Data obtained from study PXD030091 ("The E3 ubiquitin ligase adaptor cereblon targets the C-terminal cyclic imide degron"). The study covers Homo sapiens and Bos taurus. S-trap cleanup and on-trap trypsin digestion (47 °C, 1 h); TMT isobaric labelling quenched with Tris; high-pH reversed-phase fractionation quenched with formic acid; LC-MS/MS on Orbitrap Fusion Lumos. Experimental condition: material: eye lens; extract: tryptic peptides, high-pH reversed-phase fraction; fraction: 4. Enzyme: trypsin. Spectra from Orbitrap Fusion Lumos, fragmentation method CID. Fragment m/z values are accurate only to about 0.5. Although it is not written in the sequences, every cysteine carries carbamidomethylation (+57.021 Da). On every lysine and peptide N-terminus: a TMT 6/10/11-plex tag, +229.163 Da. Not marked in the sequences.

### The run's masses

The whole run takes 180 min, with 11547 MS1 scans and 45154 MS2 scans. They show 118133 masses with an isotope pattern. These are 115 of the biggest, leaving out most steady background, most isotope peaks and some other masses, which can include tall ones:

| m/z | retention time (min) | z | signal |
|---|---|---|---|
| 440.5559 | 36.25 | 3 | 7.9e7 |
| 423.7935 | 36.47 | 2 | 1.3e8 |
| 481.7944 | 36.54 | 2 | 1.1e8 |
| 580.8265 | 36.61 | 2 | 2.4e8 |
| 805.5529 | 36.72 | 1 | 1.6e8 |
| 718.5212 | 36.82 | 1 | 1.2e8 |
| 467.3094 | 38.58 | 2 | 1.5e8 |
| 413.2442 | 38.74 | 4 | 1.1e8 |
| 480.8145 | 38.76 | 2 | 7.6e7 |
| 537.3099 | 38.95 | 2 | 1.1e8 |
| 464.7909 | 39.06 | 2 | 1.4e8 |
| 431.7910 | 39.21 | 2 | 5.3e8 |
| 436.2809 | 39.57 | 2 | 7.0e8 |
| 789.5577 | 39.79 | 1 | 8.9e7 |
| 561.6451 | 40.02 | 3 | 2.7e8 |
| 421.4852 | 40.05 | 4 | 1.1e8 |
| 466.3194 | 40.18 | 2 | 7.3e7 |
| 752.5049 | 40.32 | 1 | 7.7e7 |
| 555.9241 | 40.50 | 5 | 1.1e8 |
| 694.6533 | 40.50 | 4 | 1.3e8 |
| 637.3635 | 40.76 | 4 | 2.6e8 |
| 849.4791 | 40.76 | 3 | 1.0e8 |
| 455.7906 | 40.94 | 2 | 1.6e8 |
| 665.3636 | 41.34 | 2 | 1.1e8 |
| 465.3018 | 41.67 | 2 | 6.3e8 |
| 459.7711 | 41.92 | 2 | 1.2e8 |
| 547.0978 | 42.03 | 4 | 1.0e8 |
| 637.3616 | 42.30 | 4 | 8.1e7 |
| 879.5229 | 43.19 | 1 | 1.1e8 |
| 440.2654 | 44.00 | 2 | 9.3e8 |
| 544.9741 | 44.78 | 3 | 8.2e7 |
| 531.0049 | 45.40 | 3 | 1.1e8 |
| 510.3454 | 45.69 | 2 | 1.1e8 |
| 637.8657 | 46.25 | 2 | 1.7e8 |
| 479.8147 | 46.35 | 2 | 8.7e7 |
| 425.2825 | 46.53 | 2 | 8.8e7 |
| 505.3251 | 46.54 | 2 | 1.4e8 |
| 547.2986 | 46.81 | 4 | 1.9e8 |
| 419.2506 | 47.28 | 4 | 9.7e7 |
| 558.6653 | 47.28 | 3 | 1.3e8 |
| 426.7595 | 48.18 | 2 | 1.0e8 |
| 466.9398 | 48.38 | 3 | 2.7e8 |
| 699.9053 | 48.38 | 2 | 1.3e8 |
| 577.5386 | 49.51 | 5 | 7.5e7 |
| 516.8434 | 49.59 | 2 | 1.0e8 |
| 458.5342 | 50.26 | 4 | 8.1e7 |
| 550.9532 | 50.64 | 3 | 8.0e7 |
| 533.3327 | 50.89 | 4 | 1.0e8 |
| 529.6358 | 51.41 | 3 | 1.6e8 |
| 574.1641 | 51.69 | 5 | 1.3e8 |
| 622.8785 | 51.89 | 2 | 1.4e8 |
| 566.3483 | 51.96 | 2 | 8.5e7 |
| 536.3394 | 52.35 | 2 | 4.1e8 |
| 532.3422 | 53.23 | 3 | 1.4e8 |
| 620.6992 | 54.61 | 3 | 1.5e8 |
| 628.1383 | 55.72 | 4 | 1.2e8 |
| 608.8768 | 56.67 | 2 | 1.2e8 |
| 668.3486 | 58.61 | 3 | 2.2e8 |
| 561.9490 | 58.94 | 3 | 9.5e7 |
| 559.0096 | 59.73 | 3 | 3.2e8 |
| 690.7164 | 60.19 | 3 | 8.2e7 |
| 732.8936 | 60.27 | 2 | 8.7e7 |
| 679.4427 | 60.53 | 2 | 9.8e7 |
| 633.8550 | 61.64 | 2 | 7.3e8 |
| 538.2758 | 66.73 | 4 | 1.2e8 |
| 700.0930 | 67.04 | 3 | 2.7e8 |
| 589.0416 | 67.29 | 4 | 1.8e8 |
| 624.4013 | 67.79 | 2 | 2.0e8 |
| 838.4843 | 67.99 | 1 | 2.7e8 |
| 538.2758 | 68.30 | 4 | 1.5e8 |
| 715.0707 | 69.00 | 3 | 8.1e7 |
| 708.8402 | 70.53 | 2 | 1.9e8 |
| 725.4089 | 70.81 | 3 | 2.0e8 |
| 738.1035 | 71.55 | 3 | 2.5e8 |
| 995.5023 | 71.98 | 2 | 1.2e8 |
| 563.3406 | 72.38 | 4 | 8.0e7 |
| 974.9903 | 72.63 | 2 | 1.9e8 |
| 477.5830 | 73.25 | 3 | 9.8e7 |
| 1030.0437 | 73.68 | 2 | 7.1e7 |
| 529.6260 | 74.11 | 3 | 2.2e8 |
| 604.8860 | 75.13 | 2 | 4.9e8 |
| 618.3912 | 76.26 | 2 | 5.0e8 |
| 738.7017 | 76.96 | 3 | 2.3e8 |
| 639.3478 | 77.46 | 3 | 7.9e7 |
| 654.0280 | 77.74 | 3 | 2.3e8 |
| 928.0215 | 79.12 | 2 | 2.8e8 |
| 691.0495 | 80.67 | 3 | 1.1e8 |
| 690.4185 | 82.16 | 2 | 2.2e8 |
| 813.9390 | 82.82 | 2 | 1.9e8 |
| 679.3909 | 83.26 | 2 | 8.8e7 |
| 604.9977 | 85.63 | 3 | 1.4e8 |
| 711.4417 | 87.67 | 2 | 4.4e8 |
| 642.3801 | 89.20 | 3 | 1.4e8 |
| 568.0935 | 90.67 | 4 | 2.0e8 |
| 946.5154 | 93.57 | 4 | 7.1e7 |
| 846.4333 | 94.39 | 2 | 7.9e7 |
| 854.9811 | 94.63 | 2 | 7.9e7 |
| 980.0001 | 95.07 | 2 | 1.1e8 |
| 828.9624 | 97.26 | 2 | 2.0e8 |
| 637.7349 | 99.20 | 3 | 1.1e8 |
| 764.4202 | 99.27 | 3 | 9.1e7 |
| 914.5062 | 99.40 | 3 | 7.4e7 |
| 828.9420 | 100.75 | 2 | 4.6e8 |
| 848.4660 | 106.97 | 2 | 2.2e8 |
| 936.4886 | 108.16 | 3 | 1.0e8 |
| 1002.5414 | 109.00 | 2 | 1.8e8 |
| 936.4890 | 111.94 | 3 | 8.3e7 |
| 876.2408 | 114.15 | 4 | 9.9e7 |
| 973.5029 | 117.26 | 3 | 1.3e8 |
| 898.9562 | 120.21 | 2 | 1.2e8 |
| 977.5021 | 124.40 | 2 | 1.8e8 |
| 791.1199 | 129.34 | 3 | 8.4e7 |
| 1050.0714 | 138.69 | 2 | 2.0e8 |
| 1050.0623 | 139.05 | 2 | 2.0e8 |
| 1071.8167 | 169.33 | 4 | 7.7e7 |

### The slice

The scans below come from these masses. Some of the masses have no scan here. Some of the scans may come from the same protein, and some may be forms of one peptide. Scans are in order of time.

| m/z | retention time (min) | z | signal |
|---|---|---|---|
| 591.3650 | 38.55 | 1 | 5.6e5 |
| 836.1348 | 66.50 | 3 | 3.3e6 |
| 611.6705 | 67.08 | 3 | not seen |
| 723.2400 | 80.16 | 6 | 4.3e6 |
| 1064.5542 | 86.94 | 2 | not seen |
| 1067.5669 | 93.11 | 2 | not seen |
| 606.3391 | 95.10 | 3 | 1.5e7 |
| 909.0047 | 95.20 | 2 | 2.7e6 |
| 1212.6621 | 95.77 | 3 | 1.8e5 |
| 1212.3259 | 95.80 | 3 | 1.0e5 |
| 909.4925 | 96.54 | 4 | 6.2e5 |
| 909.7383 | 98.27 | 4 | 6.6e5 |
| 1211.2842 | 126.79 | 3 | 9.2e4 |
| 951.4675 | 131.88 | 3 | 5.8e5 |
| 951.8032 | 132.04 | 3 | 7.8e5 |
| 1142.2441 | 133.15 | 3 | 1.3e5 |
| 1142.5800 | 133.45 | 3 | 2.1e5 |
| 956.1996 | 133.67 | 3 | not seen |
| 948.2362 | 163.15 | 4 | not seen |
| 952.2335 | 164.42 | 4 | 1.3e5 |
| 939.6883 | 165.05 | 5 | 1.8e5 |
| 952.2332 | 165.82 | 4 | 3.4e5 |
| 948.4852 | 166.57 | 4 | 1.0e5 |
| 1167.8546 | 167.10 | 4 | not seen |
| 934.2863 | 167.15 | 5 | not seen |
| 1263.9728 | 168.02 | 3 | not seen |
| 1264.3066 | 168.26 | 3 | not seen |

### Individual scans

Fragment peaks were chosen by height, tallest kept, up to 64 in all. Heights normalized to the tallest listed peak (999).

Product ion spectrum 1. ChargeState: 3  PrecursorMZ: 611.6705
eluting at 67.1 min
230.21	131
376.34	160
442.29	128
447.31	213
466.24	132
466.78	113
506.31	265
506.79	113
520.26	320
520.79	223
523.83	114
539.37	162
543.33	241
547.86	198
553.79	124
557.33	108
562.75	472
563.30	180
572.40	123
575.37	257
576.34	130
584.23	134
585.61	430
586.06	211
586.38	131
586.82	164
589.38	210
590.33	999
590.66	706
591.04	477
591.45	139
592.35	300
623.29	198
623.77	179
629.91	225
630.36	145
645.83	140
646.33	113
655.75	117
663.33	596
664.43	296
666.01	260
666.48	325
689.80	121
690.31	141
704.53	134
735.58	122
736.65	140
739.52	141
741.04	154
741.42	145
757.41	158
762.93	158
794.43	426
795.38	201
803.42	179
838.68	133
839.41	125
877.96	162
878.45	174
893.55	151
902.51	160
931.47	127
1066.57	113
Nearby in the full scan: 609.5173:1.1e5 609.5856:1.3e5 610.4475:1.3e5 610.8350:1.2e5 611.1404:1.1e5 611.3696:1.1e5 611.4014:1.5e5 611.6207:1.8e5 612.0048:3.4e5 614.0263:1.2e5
Peptide: VVDLM(+15.99)VHMASKE
Match probability: 0.99
Ions assigned:
* 592.35 = y3
* 663.33 = y4
* 794.43 = y5
* 931.47 = y6
* 466.24 = y6²⁺
* 589.38 = y8²⁺
* 645.83 = y9²⁺
* 543.33 = b3
* 803.42 = b5
* 902.51 = b6
* 520.26 = b7²⁺
* 585.61 = b8²⁺
* 562.75 = b11³⁺
* 575.37 = y3-NH3
* 576.34 = y3-NH3+i
* 664.43 = y4+i
* 795.38 = y5+i

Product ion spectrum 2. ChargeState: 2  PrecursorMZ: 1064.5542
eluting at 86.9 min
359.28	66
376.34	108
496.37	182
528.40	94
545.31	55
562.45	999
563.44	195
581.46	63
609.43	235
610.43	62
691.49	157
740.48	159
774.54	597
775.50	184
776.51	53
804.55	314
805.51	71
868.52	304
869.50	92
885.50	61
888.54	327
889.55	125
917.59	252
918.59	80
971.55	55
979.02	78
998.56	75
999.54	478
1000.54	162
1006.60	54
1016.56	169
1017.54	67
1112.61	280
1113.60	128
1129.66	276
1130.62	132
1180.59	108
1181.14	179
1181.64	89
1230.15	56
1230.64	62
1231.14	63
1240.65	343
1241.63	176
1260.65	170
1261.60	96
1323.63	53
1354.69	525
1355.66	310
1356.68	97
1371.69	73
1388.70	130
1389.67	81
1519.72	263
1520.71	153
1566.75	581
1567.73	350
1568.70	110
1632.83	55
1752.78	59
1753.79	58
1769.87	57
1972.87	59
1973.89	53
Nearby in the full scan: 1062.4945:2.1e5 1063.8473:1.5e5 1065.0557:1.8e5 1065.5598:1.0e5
Peptide: EHIMQMLQNPDWK
Match probability: 0.99
Ions assigned:
* 376.34 = y1
* 562.45 = y2
* 774.54 = y4
* 888.54 = y5
* 1016.56 = y6
* 1129.66 = y7
* 1260.65 = y8
* 1388.70 = y9
* 1519.72 = y10
* 1632.83 = y11
* 1769.87 = y12
* 885.50 = y12²⁺
* 496.37 = b2
* 609.43 = b3
* 740.48 = b4
* 868.52 = b5
* 999.54 = b6
* 1112.61 = b7
* 1240.65 = b8
* 1354.69 = b9
* 1566.75 = b11
* 1752.78 = b12
* 545.31 = y2-NH3
* 998.56 = y6-H2O
* 1371.69 = y9-NH3
* 581.46 = a3
* 971.55 = a6
* 563.44 = y2+i
* 610.43 = b3+i
* 775.50 = y4+i
* 869.50 = b5+i
* 889.55 = y5+i
* 1000.54 = b6+i
* 1017.54 = y6+i
* 1113.60 = b7+i
* 1130.62 = y7+i
* 1241.63 = b8+i
* 1261.60 = y8+i
* 1355.66 = b9+i
* 1389.67 = y9+i
* 1520.71 = y10+i
* 1567.73 = b11+i
* 1753.79 = b12+i

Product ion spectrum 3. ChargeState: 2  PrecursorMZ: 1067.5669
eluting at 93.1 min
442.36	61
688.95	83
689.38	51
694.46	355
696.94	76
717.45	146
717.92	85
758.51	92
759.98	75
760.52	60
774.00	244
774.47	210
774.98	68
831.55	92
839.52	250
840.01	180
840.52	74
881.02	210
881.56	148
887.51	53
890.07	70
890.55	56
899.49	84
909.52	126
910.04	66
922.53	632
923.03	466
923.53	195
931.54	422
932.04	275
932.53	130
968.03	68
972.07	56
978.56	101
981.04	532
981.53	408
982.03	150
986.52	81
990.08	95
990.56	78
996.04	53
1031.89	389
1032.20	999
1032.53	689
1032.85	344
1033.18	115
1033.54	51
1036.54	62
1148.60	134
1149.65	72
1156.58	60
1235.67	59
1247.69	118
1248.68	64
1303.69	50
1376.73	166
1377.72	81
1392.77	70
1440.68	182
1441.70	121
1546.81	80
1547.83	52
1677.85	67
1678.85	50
Peptide: VIHDHFGIVEGLMTTVH
Match probability: 0.99
Ions assigned:
* 758.51 = y7
* 887.51 = y8
* 986.52 = y9
* 1156.58 = y11
* 1303.69 = y12
* 1440.68 = y13
* 442.36 = b2
* 694.46 = b4
* 831.55 = b5
* 978.56 = b6
* 1148.60 = b8
* 1247.69 = b9
* 1376.73 = b10
* 688.95 = b10²⁺
* 717.45 = b11²⁺
* 1546.81 = b12
* 774.00 = b12²⁺
* 1677.85 = b13
* 839.52 = b13²⁺
* 890.07 = b14²⁺
* 990.08 = b16²⁺
* 1149.65 = b8+i
* 1248.68 = b9+i
* 1377.72 = b10+i
* 1441.70 = y13+i
* 1547.83 = b12+i
* 1678.85 = b13+i

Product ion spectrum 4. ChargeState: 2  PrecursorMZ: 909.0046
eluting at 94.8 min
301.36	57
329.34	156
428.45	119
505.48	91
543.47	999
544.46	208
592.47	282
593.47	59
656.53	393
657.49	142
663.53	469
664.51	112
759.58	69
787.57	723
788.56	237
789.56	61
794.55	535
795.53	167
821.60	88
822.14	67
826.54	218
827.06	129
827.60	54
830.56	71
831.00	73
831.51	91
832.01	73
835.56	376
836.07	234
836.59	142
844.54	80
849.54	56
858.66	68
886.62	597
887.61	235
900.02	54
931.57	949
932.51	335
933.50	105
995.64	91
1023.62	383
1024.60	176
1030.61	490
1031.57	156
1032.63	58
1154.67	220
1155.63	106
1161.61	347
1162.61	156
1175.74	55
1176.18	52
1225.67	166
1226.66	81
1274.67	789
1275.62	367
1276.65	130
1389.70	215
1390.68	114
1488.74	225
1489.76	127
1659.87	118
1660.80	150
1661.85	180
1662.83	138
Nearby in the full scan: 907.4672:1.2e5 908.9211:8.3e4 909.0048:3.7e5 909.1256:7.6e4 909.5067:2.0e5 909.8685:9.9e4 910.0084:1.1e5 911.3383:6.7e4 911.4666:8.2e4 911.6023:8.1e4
Compared with scan 1, this peptide measures about 16.00 Da lighter. The peaks in common include scan 1's b3, y3, y4, y5 and y6. Shifted by that mass: that scan's b5 to 787.57, b6 to 886.62.
Peptide: VVDLMVHMASKE
Match probability: 0.99
Ions assigned:
* 505.48 = y2
* 592.47 = y3
* 663.53 = y4
* 794.55 = y5
* 931.57 = y6
* 1030.61 = y7
* 1161.61 = y8
* 1274.67 = y9
* 1389.70 = y10
* 1488.74 = y11
* 329.34 = b1
* 428.45 = b2
* 543.47 = b3
* 656.53 = b4
* 787.57 = b5
* 886.62 = b6
* 1023.62 = b7
* 1154.67 = b8
* 1225.67 = b9
* 835.56 = b11²⁺
* 301.36 = a1
* 759.58 = a5
* 858.66 = a6
* 995.64 = a7
* 900.02 = parent-H2O²⁺
* 544.46 = b3+i
* 593.47 = y3+i
* 657.49 = b4+i
* 664.51 = y4+i
* 788.56 = b5+i
* 795.53 = y5+i
* 887.61 = b6+i
* 932.51 = y6+i
* 1024.60 = b7+i
* 1031.57 = y7+i
* 1155.63 = b8+i
* 1162.61 = y8+i
* 1226.66 = b9+i
* 1275.62 = y9+i
* 1390.68 = y10+i
* 1489.76 = y11+i

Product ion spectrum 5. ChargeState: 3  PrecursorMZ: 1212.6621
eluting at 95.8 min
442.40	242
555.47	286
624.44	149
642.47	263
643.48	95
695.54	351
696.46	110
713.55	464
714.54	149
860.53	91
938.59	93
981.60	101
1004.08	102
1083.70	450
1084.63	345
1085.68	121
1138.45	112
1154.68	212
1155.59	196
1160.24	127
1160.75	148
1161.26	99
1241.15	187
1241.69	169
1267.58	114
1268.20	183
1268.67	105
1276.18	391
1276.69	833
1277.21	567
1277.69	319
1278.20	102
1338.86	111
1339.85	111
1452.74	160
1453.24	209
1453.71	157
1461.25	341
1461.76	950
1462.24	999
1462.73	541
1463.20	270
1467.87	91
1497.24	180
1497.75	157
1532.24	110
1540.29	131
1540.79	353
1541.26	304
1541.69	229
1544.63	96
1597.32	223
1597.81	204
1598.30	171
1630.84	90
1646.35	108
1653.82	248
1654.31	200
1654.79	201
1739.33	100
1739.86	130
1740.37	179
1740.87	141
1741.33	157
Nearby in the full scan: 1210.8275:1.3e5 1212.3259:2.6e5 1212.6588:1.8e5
Peptide: VIISAPSADAPMFVMGVN(+0.98)HEKYNNTLK picked at isotope +1
Match probability: 0.85
Ions assigned:
* 981.60 = y6
* 1338.86 = y7
* 1467.87 = y8
* 860.53 = y10²⁺
* 938.59 = y12²⁺
* 1004.08 = y13²⁺
* 1241.15 = y17²⁺
* 1276.69 = y18²⁺
* 1462.24 = y22²⁺
* 1497.24 = y23²⁺
* 1540.79 = y24²⁺
* 1597.32 = y25²⁺
* 1653.82 = y26²⁺
* 442.40 = b2
* 555.47 = b3
* 642.47 = b4
* 713.55 = b5
* 1083.70 = b9
* 1154.68 = b10
* 1630.84 = b26²⁺
* 624.44 = b4-H2O
* 695.54 = b5-H2O
* 643.48 = b4+i
* 696.46 = b5-H2O+i
* 714.54 = b5+i
* 1155.59 = b10+i
* 1339.85 = y7+i

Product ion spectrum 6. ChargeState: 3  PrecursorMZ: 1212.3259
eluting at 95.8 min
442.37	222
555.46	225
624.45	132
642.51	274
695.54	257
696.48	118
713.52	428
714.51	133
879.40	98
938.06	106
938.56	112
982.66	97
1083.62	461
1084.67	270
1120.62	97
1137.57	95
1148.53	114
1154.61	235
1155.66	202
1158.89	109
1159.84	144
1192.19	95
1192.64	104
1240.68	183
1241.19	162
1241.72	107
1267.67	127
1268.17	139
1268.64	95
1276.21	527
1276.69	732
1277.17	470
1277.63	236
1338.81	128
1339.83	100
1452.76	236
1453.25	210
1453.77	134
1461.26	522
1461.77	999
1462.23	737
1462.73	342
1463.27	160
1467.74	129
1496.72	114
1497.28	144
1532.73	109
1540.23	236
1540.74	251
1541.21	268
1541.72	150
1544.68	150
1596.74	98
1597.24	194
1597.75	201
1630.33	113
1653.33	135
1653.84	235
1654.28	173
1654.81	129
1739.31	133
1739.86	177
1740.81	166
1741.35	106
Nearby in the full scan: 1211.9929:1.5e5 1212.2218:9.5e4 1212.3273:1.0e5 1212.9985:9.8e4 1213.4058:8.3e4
Peptide: VIISAPSADAPMFVMGVNHEKYNNTLK picked at isotope +1
Match probability: 0.40
Other contenders: VIISAPSADAPMFVMGVNHEKYNN(+0.98)TLK 0.20; VIISAPSADAPMFVMGVNHEKYN(+0.98)NTLK 0.15; VIISAPSADAPMFVMGVN(+0.98)HEKYNNTLK 0.05
Ions assigned (top candidate):
* 1338.81 = y7
* 938.06 = y12²⁺
* 1192.64 = y16²⁺
* 1240.68 = y17²⁺
* 1276.21 = y18²⁺
* 1461.26 = y22²⁺
* 1496.72 = y23²⁺
* 1540.74 = y24²⁺
* 1597.24 = y25²⁺
* 1653.84 = y26²⁺
* 442.37 = b2
* 555.46 = b3
* 642.51 = b4
* 713.52 = b5
* 1083.62 = b9
* 1154.61 = b10
* 1148.53 = b20²⁺
* 624.45 = b4-H2O
* 695.54 = b5-H2O
* 696.48 = b5-H2O+i
* 714.51 = b5+i
* 1084.67 = b9+i
* 1155.66 = b10+i
* 1339.83 = y7+i

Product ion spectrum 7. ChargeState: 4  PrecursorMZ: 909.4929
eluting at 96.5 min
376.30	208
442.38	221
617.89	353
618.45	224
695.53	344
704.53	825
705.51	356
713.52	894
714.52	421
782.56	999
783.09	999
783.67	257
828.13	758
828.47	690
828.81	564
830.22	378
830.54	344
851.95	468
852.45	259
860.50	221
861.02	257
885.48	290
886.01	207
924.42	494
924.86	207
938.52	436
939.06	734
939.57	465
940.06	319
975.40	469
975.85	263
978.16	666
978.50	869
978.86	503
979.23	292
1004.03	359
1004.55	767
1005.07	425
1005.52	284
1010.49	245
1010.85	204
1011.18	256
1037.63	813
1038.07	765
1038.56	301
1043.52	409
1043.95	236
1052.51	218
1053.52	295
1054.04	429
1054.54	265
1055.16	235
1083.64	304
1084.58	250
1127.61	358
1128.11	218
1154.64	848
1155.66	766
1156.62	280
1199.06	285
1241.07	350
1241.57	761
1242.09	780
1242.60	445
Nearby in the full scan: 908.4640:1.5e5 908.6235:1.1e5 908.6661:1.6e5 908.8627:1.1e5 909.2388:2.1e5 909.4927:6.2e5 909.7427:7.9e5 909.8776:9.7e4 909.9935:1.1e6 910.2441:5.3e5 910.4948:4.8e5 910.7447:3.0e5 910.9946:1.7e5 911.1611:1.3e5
Peptide: VIISAPSADAPMFVMGVN(+0.98)HEKYNNTLK
Match probability: 0.55
Other contenders: VIISAPSADAPMFVMGVNHEKYN(+0.98)NTLK 0.25; VIISAPSADAPMFVMGVNHEKYNN(+0.98)TLK 0.10
These differ only in where the modification sits.
Ions assigned (top candidate):
* 376.30 = y1
* 704.53 = y4
* 860.50 = y10²⁺
* 1004.03 = y13²⁺
* 1054.04 = y14²⁺
* 1241.57 = y17²⁺
* 828.13 = y17³⁺
* 442.38 = b2
* 713.52 = b5
* 1083.64 = b9
* 1154.64 = b10
* 978.16 = b23³⁺
* 705.51 = y4+i
* 714.52 = b5+i
* 1155.66 = b10+i

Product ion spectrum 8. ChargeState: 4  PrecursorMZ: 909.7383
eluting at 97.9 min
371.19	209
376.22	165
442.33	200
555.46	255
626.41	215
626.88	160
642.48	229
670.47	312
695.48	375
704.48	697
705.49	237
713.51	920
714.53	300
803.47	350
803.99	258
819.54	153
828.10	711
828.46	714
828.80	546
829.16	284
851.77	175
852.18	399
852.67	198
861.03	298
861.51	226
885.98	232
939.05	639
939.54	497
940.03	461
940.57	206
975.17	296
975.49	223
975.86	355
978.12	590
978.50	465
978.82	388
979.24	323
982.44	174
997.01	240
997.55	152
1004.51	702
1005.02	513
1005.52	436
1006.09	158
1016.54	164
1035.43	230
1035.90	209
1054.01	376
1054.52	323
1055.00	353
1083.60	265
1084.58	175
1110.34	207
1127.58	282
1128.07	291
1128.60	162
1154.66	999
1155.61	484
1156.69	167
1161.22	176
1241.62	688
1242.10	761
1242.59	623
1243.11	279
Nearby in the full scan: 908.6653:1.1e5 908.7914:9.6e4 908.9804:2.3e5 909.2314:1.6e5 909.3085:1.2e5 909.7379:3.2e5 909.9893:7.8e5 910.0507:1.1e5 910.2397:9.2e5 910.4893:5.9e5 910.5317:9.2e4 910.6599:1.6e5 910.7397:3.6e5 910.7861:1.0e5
Peptide: VIISAPSADAPMFVMGVNHEKYN(+0.98)NTLK picked at isotope +1
Match probability: 0.30
Other contenders: VIISAPSADAPMFVMGVNHEKYNN(+0.98)TLK picked at isotope +1 0.15
Ions assigned (top candidate):
* 376.22 = y1
* 704.48 = y4
* 819.54 = y5
* 982.44 = y6
* 803.47 = y9²⁺
* 1004.51 = y13²⁺
* 1054.01 = y14²⁺
* 1127.58 = y15²⁺
* 1241.62 = y17²⁺
* 828.10 = y17³⁺
* 975.17 = y22³⁺
* 442.33 = b2
* 555.46 = b3
* 642.48 = b4
* 713.51 = b5
* 1083.60 = b9
* 1154.66 = b10
* 978.12 = b23³⁺
* 705.49 = y4+i
* 714.53 = b5+i
* 1084.58 = b9+i
* 1155.61 = b10+i

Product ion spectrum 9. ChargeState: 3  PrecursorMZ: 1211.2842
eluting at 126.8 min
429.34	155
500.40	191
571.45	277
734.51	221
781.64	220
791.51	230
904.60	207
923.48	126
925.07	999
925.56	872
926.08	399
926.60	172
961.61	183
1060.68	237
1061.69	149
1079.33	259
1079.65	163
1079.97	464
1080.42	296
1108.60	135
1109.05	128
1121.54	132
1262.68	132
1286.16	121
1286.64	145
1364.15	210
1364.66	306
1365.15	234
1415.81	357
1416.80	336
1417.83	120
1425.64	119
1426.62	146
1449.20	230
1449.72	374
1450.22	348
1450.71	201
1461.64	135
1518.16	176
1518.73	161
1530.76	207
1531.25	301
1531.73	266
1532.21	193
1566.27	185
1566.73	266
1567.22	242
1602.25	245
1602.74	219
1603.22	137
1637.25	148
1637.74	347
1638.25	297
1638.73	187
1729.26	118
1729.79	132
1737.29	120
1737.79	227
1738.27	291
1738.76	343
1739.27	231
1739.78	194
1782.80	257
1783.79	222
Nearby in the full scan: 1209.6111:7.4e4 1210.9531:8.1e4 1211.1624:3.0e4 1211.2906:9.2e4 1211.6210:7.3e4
Peptide: QAAAYGLGVMAQYGGDNYRPFCTEALPLLVR picked at isotope +1
Match probability: 0.80
Ions assigned:
* 781.64 = y7
* 1415.81 = y12
* 925.07 = y15²⁺
* 1121.54 = y19²⁺
* 1286.16 = y22²⁺
* 1364.66 = y24²⁺
* 1449.72 = y26²⁺
* 1531.25 = y27²⁺
* 1602.25 = y29²⁺
* 1637.74 = y30²⁺
* 429.34 = b2
* 571.45 = b4
* 734.51 = b5
* 791.51 = b6
* 904.60 = b7
* 961.61 = b8
* 1060.68 = b9
* 1262.68 = b11
* 1782.80 = b16
* 1108.60 = b19²⁺
* 1425.64 = b24²⁺
* 1461.64 = b25²⁺
* 1518.16 = b26²⁺
* 1729.26 = b30²⁺
* 500.40 = y4 or b3
* 1566.27 = b27²⁺ or y28²⁺
* 1061.69 = b9+i
* 1416.80 = y12+i
* 1783.79 = b16+i

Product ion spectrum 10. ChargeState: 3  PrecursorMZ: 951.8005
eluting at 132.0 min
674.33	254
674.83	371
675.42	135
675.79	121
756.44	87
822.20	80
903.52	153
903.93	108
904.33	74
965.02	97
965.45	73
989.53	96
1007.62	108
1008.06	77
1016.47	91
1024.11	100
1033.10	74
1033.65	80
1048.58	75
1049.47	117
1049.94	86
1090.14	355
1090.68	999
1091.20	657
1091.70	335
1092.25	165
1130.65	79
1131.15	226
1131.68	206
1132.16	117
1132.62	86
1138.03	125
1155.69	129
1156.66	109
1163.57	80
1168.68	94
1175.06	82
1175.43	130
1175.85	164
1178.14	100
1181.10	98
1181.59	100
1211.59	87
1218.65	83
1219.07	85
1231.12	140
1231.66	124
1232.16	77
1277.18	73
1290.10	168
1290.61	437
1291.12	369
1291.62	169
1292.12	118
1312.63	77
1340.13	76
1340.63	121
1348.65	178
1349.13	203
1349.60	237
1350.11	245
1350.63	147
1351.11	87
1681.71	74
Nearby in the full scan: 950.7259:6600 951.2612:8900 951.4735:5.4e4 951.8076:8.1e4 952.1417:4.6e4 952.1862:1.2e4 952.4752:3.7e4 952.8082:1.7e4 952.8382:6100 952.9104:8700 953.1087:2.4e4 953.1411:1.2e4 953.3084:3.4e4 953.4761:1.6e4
Peptide: YAEYFLRPMLQ(+0.98)YVCDSSPEVR
Match probability: 0.98
Ions assigned:
* 674.33 = y6
* 1048.58 = y9
* 1211.59 = y10
* 1340.63 = y11
* 1681.71 = y14
* 1049.47 = y17²⁺
* 1131.15 = y18²⁺
* 1231.12 = y20²⁺
* 756.44 = b4
* 1016.47 = b6
* 822.20 = b11²⁺
* 903.93 = b12²⁺
* 1033.10 = b14²⁺
* 1090.68 = b15²⁺
* 1290.61 = b19²⁺
* 1340.13 = b20²⁺
* 1155.69 = b7-NH3
* 1024.11 = b14-H2O²⁺
* 1168.68 = b17-H2O²⁺
* 1156.66 = b7-NH3+i

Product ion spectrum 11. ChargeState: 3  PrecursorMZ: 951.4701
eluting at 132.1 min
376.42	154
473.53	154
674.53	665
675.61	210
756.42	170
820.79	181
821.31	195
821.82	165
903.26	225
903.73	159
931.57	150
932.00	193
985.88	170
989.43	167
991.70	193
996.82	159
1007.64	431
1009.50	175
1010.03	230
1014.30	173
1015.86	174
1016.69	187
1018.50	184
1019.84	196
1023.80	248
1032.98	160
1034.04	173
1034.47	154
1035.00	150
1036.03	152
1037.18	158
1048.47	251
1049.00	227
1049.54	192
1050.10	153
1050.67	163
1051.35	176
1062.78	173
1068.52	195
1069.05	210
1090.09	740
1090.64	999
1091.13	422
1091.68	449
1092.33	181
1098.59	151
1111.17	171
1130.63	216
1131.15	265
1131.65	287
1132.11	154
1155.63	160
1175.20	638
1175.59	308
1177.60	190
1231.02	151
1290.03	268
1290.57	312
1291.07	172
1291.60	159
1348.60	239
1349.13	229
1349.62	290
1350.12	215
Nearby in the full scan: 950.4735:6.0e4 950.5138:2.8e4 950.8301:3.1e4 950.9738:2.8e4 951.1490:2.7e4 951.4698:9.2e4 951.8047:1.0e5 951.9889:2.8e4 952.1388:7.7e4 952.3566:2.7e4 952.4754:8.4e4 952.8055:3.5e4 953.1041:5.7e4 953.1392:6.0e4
Compared with scan 10, this peptide measures about 0.99 Da lighter. The peaks in common include scan 10's b4, b6, b14²⁺, b19²⁺, y6, y9, y17²⁺ and y20²⁺.
Peptide: YAEYFLRPMLQYVCDSSPEVR
Match probability: 0.99
Ions assigned:
* 674.53 = y6
* 1048.47 = y9
* 1049.00 = y17²⁺
* 1130.63 = y18²⁺
* 1231.02 = y20²⁺
* 756.42 = b4
* 1016.69 = b6
* 1032.98 = b14²⁺
* 1090.09 = b15²⁺
* 1290.57 = b19²⁺
* 1155.63 = b7-NH3
* 903.26 = b12²⁺ or b5
* 675.61 = y6+i

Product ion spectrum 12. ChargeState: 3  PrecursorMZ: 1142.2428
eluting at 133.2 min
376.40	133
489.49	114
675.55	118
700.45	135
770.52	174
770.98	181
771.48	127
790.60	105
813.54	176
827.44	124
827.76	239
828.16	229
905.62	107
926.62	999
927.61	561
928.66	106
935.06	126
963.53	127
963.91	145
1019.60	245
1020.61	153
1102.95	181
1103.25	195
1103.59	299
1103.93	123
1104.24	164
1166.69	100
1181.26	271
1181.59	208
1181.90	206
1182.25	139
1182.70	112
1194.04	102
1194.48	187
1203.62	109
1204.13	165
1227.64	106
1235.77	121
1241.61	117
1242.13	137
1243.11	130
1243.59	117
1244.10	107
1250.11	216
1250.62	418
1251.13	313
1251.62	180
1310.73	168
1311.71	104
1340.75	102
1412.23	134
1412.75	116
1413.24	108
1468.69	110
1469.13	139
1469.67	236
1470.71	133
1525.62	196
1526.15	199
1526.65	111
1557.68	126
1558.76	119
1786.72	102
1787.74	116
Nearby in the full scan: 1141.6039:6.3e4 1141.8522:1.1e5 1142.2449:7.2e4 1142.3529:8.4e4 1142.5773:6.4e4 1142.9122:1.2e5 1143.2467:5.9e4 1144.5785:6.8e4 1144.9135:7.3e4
Peptide: HFADLLPGFLQAVNDSCYQNDDSVLK
Match probability: 0.99
Ions assigned:
* 376.40 = y1
* 489.49 = y2
* 675.55 = y4
* 790.60 = y5
* 905.62 = y6
* 1019.60 = y7
* 1310.73 = y9
* 1557.68 = y11
* 1786.72 = y13
* 1250.11 = y20²⁺
* 700.45 = b4
* 813.54 = b5
* 926.62 = b6
* 1227.64 = b9
* 1340.75 = b10
* 770.52 = b12²⁺
* 1203.62 = b19²⁺
* 1525.62 = b25²⁺
* 1468.69 = b24²⁺ or b11
* 927.61 = b6+i
* 1020.61 = y7+i
* 1311.71 = y9+i
* 1558.76 = y11+i
* 1787.74 = y13+i

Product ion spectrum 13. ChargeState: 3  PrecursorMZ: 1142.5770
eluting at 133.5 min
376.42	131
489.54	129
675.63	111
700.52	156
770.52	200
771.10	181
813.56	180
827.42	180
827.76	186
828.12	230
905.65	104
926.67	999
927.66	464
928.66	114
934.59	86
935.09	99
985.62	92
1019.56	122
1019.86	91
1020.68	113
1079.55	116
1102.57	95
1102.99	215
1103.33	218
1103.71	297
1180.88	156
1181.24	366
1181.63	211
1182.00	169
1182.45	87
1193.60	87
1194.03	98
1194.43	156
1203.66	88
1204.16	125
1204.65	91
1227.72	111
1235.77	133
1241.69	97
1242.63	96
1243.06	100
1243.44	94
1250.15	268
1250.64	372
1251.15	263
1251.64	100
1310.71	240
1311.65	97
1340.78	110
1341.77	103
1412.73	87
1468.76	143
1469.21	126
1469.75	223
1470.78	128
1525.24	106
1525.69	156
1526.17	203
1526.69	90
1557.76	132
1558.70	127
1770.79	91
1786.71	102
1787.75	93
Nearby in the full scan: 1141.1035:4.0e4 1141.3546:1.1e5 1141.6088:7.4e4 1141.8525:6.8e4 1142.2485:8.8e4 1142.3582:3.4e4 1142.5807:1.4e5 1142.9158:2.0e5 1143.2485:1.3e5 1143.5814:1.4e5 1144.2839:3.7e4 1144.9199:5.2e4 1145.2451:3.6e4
Peptide: HFADLLPGFLQAVNDSCYQNDDSVLK picked at isotope +1
Match probability: 0.30
Other contenders: HFADLLPGFLQAVN(+0.98)DSCYQNDDSVLK 0.30; HFADLLPGFLQAVNDSCYQ(+0.98)NDDSVLK 0.10; HFADLLPGFLQ(+0.98)AVNDSCYQNDDSVLK 0.10
Ions assigned (top candidate):
* 376.42 = y1
* 489.54 = y2
* 675.63 = y4
* 905.65 = y6
* 1019.56 = y7
* 1310.71 = y9
* 1557.76 = y11
* 1786.71 = y13
* 1250.15 = y20²⁺
* 700.52 = b4
* 813.56 = b5
* 926.67 = b6
* 1227.72 = b9
* 1340.78 = b10
* 770.52 = b12²⁺
* 1203.66 = b19²⁺
* 1525.69 = b25²⁺
* 934.59 = b15²⁺ or y14-H2O²⁺
* 1468.76 = b11 or b24²⁺
* 927.66 = b6+i
* 1311.65 = y9+i
* 1341.77 = b10+i
* 1558.70 = y11+i
* 1787.75 = y13+i

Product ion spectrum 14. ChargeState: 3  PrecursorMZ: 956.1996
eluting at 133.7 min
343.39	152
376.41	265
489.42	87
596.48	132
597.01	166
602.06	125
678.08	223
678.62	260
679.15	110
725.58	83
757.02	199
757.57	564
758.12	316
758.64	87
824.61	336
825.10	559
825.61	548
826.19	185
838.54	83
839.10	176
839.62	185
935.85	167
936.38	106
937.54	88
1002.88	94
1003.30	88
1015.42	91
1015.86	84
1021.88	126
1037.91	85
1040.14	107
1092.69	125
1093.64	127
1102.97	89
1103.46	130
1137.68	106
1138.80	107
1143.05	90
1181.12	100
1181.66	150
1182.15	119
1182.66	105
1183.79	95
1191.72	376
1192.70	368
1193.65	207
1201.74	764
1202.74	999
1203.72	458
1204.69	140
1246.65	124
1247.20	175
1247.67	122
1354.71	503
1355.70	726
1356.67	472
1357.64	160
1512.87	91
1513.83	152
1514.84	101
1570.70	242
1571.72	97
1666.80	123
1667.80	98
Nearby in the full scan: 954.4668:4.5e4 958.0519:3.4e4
Peptide: LLSSAFDEVYPTLPTDVQTAIK
Match probability: 0.90
Ions assigned:
* 376.41 = y1
* 489.42 = y2
* 1201.74 = y9
* 1512.87 = y12
* 757.02 = y12²⁺
* 838.54 = y13²⁺
* 343.39 = b1
* 1092.69 = b8
* 1191.72 = b9
* 1354.71 = b10
* 678.08 = b10²⁺
* 1246.65 = b21²⁺
* 824.61 = b13-H2O²⁺

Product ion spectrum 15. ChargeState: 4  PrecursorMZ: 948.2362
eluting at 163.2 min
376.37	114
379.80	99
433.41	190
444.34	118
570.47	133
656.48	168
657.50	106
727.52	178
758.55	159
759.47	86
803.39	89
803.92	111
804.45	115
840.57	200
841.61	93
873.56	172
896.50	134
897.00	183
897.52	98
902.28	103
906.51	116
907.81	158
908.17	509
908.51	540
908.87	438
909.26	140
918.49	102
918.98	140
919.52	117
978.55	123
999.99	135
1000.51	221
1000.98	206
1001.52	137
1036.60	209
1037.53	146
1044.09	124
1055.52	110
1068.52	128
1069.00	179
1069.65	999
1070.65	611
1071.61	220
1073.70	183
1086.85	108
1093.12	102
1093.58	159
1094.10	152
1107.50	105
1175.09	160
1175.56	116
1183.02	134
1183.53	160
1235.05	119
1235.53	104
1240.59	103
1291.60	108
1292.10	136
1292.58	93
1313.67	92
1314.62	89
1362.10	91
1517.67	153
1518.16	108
Peptide: VDIVAINDPFIDLHYMVYMFQYDSTHGK
Match probability: 0.90
Ions assigned:
* 376.37 = y1
* 433.41 = y2
* 570.47 = y3
* 758.55 = y5
* 379.80 = y5²⁺
* 873.56 = y6
* 1036.60 = y7
* 803.39 = y11²⁺
* 918.49 = y13²⁺
* 999.99 = y14²⁺
* 1068.52 = y15²⁺
* 908.17 = y20³⁺
* 444.34 = b2
* 656.48 = b4
* 727.52 = b5
* 840.57 = b6
* 1069.65 = b8
* 896.50 = b14²⁺
* 1093.12 = b17²⁺
* 1313.67 = b20²⁺ or b10
* 759.47 = y5+i
* 841.61 = b6+i
* 1037.53 = y7+i
* 1070.65 = b8+i

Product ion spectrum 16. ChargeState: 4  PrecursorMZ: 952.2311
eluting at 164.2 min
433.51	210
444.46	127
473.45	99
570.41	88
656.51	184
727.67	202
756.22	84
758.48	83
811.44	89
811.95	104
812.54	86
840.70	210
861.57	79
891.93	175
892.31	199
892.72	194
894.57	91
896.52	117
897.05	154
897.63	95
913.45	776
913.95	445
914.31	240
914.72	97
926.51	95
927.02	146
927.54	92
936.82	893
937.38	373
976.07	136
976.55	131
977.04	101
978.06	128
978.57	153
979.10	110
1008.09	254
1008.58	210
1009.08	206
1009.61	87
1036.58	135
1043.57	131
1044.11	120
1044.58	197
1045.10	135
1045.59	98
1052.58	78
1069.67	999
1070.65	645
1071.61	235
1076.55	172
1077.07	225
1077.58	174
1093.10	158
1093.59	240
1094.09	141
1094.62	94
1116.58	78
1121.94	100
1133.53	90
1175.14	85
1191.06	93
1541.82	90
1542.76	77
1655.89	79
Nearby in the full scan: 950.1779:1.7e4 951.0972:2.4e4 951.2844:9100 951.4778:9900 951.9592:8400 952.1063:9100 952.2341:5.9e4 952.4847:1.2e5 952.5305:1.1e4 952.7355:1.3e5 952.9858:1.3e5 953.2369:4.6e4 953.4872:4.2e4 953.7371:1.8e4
Against scan 15, this peptide measures about 15.98 Da heavier. Shared peaks include that scan's b6, b8, b14²⁺, b17²⁺, y2, y3, y5 and y7. Shifted by that mass, divided by the ion's charge: that scan's y14²⁺ to 1008.09, y15²⁺ to 1076.55, y20³⁺ to 913.45.
Peptide: VDIVAINDPFIDLHYMVYM(+15.99)FQYDSTHGK
Match probability: 0.99
Ions assigned:
* 433.51 = y2
* 570.41 = y3
* 758.48 = y5
* 1036.58 = y7
* 1008.09 = y14²⁺
* 1076.55 = y15²⁺
* 1133.53 = y16²⁺
* 913.45 = y20³⁺
* 1121.94 = y26³⁺
* 444.46 = b2
* 656.51 = b4
* 727.67 = b5
* 840.70 = b6
* 1069.67 = b8
* 1541.82 = b12
* 896.52 = b14²⁺
* 978.06 = b15²⁺
* 1043.57 = b16²⁺
* 1093.10 = b17²⁺
* 936.82 = b7-H2O
* 1052.58 = b8-NH3
* 1070.65 = b8+i
* 1542.76 = b12+i

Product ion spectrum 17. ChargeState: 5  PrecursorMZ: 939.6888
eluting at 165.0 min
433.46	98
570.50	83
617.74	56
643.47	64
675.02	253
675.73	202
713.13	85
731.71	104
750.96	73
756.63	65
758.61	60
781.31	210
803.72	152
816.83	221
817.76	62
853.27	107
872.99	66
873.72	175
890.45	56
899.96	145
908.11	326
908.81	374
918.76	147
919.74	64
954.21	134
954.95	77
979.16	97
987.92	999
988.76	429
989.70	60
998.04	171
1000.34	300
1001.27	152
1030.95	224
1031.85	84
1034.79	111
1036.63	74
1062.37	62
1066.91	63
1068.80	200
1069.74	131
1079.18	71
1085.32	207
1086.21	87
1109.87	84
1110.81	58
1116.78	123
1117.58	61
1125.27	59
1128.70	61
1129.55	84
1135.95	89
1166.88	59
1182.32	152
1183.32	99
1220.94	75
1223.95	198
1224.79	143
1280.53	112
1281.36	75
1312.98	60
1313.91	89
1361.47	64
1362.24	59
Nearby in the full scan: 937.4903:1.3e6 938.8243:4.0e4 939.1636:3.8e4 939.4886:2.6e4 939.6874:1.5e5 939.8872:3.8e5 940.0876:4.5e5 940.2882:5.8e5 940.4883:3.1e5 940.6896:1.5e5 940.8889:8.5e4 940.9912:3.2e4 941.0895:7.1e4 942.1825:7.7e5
Compared with scan 15, the neutral mass is about 904.49 Da heavier. The peaks in common include scan 15's y2, y3, y5, y7, y11²⁺, y13²⁺, y15²⁺ and y20³⁺.
Peptide: AAFNSGKVDIVAINDPFIDLHYMVYMFQYDSTHGK
Match probability: 0.99
Ions assigned:
* 433.46 = y2
* 570.50 = y3
* 758.61 = y5
* 1036.63 = y7
* 803.72 = y11²⁺
* 918.76 = y13²⁺
* 1068.80 = y15²⁺
* 1125.27 = y16²⁺
* 1361.47 = y20²⁺
* 908.11 = y20³⁺
* 675.02 = b9²⁺
* 731.71 = b10²⁺
* 781.31 = b11²⁺
* 816.83 = b12²⁺
* 872.99 = b13²⁺
* 987.92 = b15²⁺
* 1109.87 = b17²⁺
* 1223.95 = b19²⁺
* 1280.53 = b20²⁺
* 954.21 = b22³⁺
* 1030.95 = b24³⁺

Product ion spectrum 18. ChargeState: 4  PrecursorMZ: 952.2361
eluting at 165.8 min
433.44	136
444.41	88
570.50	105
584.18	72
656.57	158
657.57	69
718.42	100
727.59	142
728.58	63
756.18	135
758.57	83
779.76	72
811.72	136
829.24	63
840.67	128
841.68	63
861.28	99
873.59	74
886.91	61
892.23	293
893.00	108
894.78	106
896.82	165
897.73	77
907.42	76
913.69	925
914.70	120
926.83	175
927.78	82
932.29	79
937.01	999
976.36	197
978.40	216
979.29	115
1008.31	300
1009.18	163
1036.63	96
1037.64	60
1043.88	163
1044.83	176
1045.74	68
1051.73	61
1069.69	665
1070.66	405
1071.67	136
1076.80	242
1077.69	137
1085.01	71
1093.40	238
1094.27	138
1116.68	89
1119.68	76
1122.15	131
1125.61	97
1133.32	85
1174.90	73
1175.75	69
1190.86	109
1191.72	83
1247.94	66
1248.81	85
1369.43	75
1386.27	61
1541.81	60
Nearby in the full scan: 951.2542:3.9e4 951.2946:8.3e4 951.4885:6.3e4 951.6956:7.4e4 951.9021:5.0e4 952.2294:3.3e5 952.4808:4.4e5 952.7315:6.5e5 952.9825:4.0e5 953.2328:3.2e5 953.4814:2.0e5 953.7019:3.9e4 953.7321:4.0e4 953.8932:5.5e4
The same precursor as scan 16, but 2 min later. Shared peaks include scan 16's b17²⁺, y2, y3, y5, y7, y14²⁺, y15²⁺ and y16²⁺.
Peptide: VDIVAINDPFIDLHYMVYM(+15.99)FQYDSTHGK
Match probability: 0.85
Ions assigned:
* 433.44 = y2
* 570.50 = y3
* 758.57 = y5
* 873.59 = y6
* 1036.63 = y7
* 811.72 = y11²⁺
* 861.28 = y12²⁺
* 1008.31 = y14²⁺
* 1076.80 = y15²⁺
* 718.42 = y15³⁺
* 1133.32 = y16²⁺
* 756.18 = y16³⁺
* 1190.86 = y17²⁺
* 1369.43 = y20²⁺
* 444.41 = b2
* 656.57 = b4
* 727.59 = b5
* 840.67 = b6
* 1069.69 = b8
* 1541.81 = b12
* 896.82 = b14²⁺
* 978.40 = b15²⁺
* 1043.88 = b16²⁺
* 1093.40 = b17²⁺
* 1174.90 = b18²⁺
* 1125.61 = b26³⁺
* 1051.73 = b8-H2O
* 657.57 = b4+i
* 728.58 = b5+i
* 841.68 = b6+i
* 1037.64 = y7+i
* 1070.66 = b8+i

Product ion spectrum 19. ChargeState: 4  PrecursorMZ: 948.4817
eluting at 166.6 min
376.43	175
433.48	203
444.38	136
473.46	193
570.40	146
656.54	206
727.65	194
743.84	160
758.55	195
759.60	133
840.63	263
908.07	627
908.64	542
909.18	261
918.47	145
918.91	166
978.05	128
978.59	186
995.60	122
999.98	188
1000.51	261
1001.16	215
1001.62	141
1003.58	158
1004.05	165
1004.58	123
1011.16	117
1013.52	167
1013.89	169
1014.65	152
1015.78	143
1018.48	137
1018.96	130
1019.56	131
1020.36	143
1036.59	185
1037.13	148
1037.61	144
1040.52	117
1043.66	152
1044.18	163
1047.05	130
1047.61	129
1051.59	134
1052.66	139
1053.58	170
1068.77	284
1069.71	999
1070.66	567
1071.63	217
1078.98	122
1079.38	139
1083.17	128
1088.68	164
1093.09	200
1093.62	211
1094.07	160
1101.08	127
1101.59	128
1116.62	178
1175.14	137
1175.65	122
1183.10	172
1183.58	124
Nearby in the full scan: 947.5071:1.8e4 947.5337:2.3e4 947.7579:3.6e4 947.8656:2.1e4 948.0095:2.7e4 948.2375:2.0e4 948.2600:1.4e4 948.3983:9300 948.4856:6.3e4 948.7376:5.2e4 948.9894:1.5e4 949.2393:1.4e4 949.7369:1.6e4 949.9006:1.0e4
Peptide: VDIVAINDPFIDLHYMVYMFQYDSTHGK picked at isotope +1
Match probability: 0.75
Other contenders: VDIVAIN(+0.98)DPFIDLHYMVYMFQYDSTHGK 0.05; VDIVAINDPFIDLHYMVYMFQ(+0.98)YDSTHGK 0.05
Ions assigned (top candidate):
* 376.43 = y1
* 433.48 = y2
* 570.40 = y3
* 758.55 = y5
* 1036.59 = y7
* 999.98 = y14²⁺
* 1068.77 = y15²⁺
* 908.07 = y20³⁺
* 444.38 = b2
* 656.54 = b4
* 727.65 = b5
* 840.63 = b6
* 1069.71 = b8
* 978.05 = b15²⁺
* 1043.66 = b16²⁺
* 1093.09 = b17²⁺
* 1052.66 = b8-NH3
* 1070.66 = b8+i

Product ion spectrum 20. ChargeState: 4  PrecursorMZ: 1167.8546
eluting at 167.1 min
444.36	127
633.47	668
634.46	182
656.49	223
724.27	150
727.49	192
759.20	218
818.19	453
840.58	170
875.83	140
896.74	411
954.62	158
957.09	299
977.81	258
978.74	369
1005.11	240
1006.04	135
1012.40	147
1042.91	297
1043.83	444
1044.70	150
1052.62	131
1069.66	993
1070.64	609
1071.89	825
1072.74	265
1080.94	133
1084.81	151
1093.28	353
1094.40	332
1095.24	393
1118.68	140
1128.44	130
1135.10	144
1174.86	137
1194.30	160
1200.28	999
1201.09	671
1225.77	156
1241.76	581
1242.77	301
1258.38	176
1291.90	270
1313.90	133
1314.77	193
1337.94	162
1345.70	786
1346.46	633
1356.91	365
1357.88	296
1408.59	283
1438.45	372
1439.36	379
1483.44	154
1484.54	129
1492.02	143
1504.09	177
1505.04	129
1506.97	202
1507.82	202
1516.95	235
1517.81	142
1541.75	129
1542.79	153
Peptide: VDIVAINDPFIDLHYMVYMFQYDSTHGKFN(+0.98)GTVK picked at isotope +2
Match probability: 0.90
Ions assigned:
* 633.47 = y4
* 818.19 = y11²⁺
* 957.09 = y13²⁺
* 1241.76 = y17²⁺
* 1356.91 = y19²⁺
* 1438.45 = y20²⁺
* 1506.97 = y21²⁺
* 1005.11 = y21³⁺
* 1118.68 = y24³⁺
* 1200.28 = y26³⁺
* 1337.94 = y30³⁺
* 444.36 = b2
* 656.49 = b4
* 727.49 = b5
* 840.58 = b6
* 954.62 = b7
* 1069.66 = b8
* 1541.75 = b12
* 896.74 = b14²⁺
* 1043.83 = b16²⁺
* 1093.28 = b17²⁺
* 1174.86 = b18²⁺
* 1516.95 = b23²⁺
* 1345.70 = b30³⁺
* 1052.62 = b8-NH3
* 1313.90 = b20²⁺ or b10
* 634.46 = y4+i
* 1070.64 = b8+i
* 1542.79 = b12+i

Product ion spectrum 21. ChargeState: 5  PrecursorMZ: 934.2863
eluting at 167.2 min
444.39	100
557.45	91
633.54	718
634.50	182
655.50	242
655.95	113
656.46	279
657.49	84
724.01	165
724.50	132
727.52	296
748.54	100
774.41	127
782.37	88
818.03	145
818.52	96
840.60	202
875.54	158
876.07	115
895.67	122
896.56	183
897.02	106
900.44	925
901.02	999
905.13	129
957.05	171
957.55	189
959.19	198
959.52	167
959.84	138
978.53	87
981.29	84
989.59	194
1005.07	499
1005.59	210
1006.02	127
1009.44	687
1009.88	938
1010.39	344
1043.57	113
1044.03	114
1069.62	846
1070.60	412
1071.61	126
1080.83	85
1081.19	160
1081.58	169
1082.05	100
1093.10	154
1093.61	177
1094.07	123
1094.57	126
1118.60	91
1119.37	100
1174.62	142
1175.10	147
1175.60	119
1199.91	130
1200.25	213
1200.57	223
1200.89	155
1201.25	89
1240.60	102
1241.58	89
Peptide: VDIVAINDPFIDLHYMVYMFQYDSTHGKFN(+0.98)GTVK picked at isotope +1
Match probability: 0.90
Ions assigned:
* 633.54 = y4
* 748.54 = y5
* 895.67 = y6
* 655.50 = y8²⁺
* 724.01 = y9²⁺
* 818.03 = y11²⁺
* 875.54 = y12²⁺
* 957.05 = y13²⁺
* 1005.07 = y21³⁺
* 444.39 = b2
* 557.45 = b3
* 656.46 = b4
* 727.52 = b5
* 840.60 = b6
* 1069.62 = b8
* 896.56 = b14²⁺
* 1043.57 = b16²⁺
* 1093.10 = b17²⁺
* 1174.62 = b18²⁺
* 634.50 = y4+i
* 657.49 = b4+i
* 1070.60 = b8+i

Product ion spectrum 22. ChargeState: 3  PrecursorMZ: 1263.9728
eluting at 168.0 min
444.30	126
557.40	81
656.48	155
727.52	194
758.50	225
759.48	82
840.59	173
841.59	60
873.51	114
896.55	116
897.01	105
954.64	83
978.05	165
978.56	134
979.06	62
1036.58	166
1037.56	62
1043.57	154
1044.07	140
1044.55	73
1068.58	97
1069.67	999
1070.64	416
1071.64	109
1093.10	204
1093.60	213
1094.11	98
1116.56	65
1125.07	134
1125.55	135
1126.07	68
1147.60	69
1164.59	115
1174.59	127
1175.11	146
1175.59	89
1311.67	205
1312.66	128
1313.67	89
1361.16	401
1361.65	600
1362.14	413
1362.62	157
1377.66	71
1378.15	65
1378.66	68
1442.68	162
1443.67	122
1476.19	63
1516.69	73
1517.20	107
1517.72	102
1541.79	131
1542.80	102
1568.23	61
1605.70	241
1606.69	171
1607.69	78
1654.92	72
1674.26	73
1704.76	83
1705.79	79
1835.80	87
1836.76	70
The same neutral mass as scan 15, in a different charge state, but 5 min later. Recurring here: that scan's b6, b8, b14²⁺, b17²⁺, y5, y6, y7 and y15²⁺.
Peptide: VDIVAINDPFIDLHYMVYMFQYDSTHGK
Match probability: 0.99
Ions assigned:
* 758.50 = y5
* 873.51 = y6
* 1036.58 = y7
* 1164.59 = y8
* 1311.67 = y9
* 1442.68 = y10
* 1605.70 = y11
* 1704.76 = y12
* 1835.80 = y13
* 1068.58 = y15²⁺
* 1125.07 = y16²⁺
* 1361.65 = y20²⁺
* 1476.19 = y22²⁺
* 1568.23 = y24²⁺
* 1674.26 = y26²⁺
* 444.30 = b2
* 557.40 = b3
* 656.48 = b4
* 727.52 = b5
* 840.59 = b6
* 954.64 = b7
* 1069.67 = b8
* 1541.79 = b12
* 1654.92 = b13
* 896.55 = b14²⁺
* 978.05 = b15²⁺
* 1043.57 = b16²⁺
* 1093.10 = b17²⁺
* 1174.59 = b18²⁺
* 1377.66 = b21²⁺
* 1517.20 = b23²⁺
* 1147.60 = y8-NH3
* 759.48 = y5+i
* 841.59 = b6+i
* 1037.56 = y7+i
* 1070.64 = b8+i
* 1443.67 = y10+i
* 1542.80 = b12+i
* 1606.69 = y11+i
* 1705.79 = y12+i
* 1836.76 = y13+i

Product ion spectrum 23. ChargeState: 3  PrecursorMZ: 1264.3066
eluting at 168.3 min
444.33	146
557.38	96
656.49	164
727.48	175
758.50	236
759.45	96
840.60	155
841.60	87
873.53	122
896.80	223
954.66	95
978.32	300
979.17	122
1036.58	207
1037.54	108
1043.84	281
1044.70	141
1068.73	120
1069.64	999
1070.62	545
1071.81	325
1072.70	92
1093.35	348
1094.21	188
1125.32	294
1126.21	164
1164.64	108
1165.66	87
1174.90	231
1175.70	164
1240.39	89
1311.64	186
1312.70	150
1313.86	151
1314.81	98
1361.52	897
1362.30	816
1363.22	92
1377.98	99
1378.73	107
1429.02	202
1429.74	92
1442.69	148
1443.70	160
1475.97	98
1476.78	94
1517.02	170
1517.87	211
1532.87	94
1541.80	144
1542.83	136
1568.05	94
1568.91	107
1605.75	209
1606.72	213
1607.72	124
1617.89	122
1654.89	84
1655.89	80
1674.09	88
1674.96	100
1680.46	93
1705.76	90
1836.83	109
Relative to scan 15, the neutral mass is about 0.98 Da heavier. Shared peaks include that scan's b5, b6, b8, b14²⁺, b17²⁺, y5, y6 and y7.
Peptide: VDIVAINDPFIDLHYMVYMFQ(+0.98)YDSTHGK
Match probability: 0.65
Other contenders: VDIVAINDPFIDLHYMVYMFQYDSTHGK picked at isotope +1 0.20
The extra dalton could be deamidation or an isotope peak.
Ions assigned (top candidate):
* 758.50 = y5
* 873.53 = y6
* 1036.58 = y7
* 1312.70 = y9
* 1443.70 = y10
* 1606.72 = y11
* 1705.76 = y12
* 1836.83 = y13
* 1361.52 = y20²⁺
* 1532.87 = y23²⁺
* 1617.89 = y25²⁺
* 444.33 = b2
* 557.38 = b3
* 656.49 = b4
* 727.48 = b5
* 840.60 = b6
* 954.66 = b7
* 1069.64 = b8
* 1541.80 = b12
* 1654.89 = b13
* 896.80 = b14²⁺
* 978.32 = b15²⁺
* 1043.84 = b16²⁺
* 1093.35 = b17²⁺
* 1174.90 = b18²⁺
* 1240.39 = b19²⁺
* 1313.86 = b20²⁺ or b10
* 759.45 = y5+i
* 841.60 = b6+i
* 1037.54 = y7+i
* 1070.62 = b8+i
* 1542.83 = b12+i
* 1607.72 = y11+i
* 1655.89 = b13+i

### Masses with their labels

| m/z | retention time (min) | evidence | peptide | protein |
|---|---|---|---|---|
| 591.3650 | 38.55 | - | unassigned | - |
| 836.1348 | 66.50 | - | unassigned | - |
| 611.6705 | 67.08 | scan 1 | VVDLM(+15.99)VHMASKE | GAPDH |
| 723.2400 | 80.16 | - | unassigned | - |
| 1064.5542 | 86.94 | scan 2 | EHIMQMLQNPDWK | IPO5 |
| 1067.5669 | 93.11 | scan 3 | VIHDHFGIVEGLMTTVH | GAPDH |
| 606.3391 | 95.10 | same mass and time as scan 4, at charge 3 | VVDLMVHMASKE | GAPDH |
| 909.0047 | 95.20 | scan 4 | VVDLMVHMASKE | GAPDH |
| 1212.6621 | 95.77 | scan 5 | VIISAPSADAPMFVMGVN(+0.98)HEKYNNTLK picked at isotope +1 | GAPDH |
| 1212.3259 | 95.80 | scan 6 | VIISAPSADAPMFVMGVNHEKYNNTLK picked at isotope +1 (modification uncertain) | GAPDH |
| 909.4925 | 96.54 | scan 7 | VIISAPSADAPMFVMGVN(+0.98)HEKYNNTLK (site uncertain) | GAPDH |
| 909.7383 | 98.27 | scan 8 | VIISAPSADAPMFVMGVNHEKYN(+0.98)NTLK picked at isotope +1 (only a guess) | GAPDH, if the peptide is right |
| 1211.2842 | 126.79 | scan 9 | QAAAYGLGVMAQYGGDNYRPFCTEALPLLVR picked at isotope +1 (uncertain) | IPO5, if the peptide is right |
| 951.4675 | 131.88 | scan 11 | YAEYFLRPMLQYVCDSSPEVR | IPO5 |
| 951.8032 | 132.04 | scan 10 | YAEYFLRPMLQ(+0.98)YVCDSSPEVR | IPO5 |
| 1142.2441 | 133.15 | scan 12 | HFADLLPGFLQAVNDSCYQNDDSVLK | IPO5 |
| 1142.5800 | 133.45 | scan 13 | HFADLLPGFLQAVNDSCYQNDDSVLK picked at isotope +1 (only a guess) | IPO5, if the peptide is right |
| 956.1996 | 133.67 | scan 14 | LLSSAFDEVYPTLPTDVQTAIK | IPO5 |
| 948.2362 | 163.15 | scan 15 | VDIVAINDPFIDLHYMVYMFQYDSTHGK | GAPDH |
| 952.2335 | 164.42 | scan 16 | VDIVAINDPFIDLHYMVYM(+15.99)FQYDSTHGK | GAPDH |
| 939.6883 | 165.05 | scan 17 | AAFNSGKVDIVAINDPFIDLHYMVYMFQYDSTHGK | GAPDH |
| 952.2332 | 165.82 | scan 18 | VDIVAINDPFIDLHYMVYM(+15.99)FQYDSTHGK | GAPDH |
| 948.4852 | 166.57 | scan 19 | VDIVAINDPFIDLHYMVYMFQYDSTHGK picked at isotope +1 (modification uncertain) | GAPDH |
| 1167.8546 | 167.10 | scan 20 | VDIVAINDPFIDLHYMVYMFQYDSTHGKFN(+0.98)GTVK picked at isotope +2 | GAPDH |
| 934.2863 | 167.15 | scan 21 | VDIVAINDPFIDLHYMVYMFQYDSTHGKFN(+0.98)GTVK picked at isotope +1 | GAPDH |
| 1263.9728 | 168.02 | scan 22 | VDIVAINDPFIDLHYMVYMFQYDSTHGK | GAPDH |
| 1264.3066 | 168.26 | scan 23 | VDIVAINDPFIDLHYMVYMFQ(+0.98)YDSTHGK (uncertain) | GAPDH |

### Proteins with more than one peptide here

- Scans 1, 3, 4, 5, 6, 7, 15, 16, 17, 18, 19, 20, 21, 22 and 23: 6 peptides of Glyceraldehyde-3-phosphate dehydrogenase (GAPDH, P10096). These scans cover residues 19-59, 117-143, 161-177 and 322-333 of its 333 residues. Scan 8 may belong here too.
- Scans 2, 10, 11, 12 and 14: 4 peptides of Importin 5 (IPO5, A0ABI0P597). These scans cover residues 69-90, 213-238, 361-373 and 902-922 of its 1097 residues. Scans 9 and 13 may belong here too.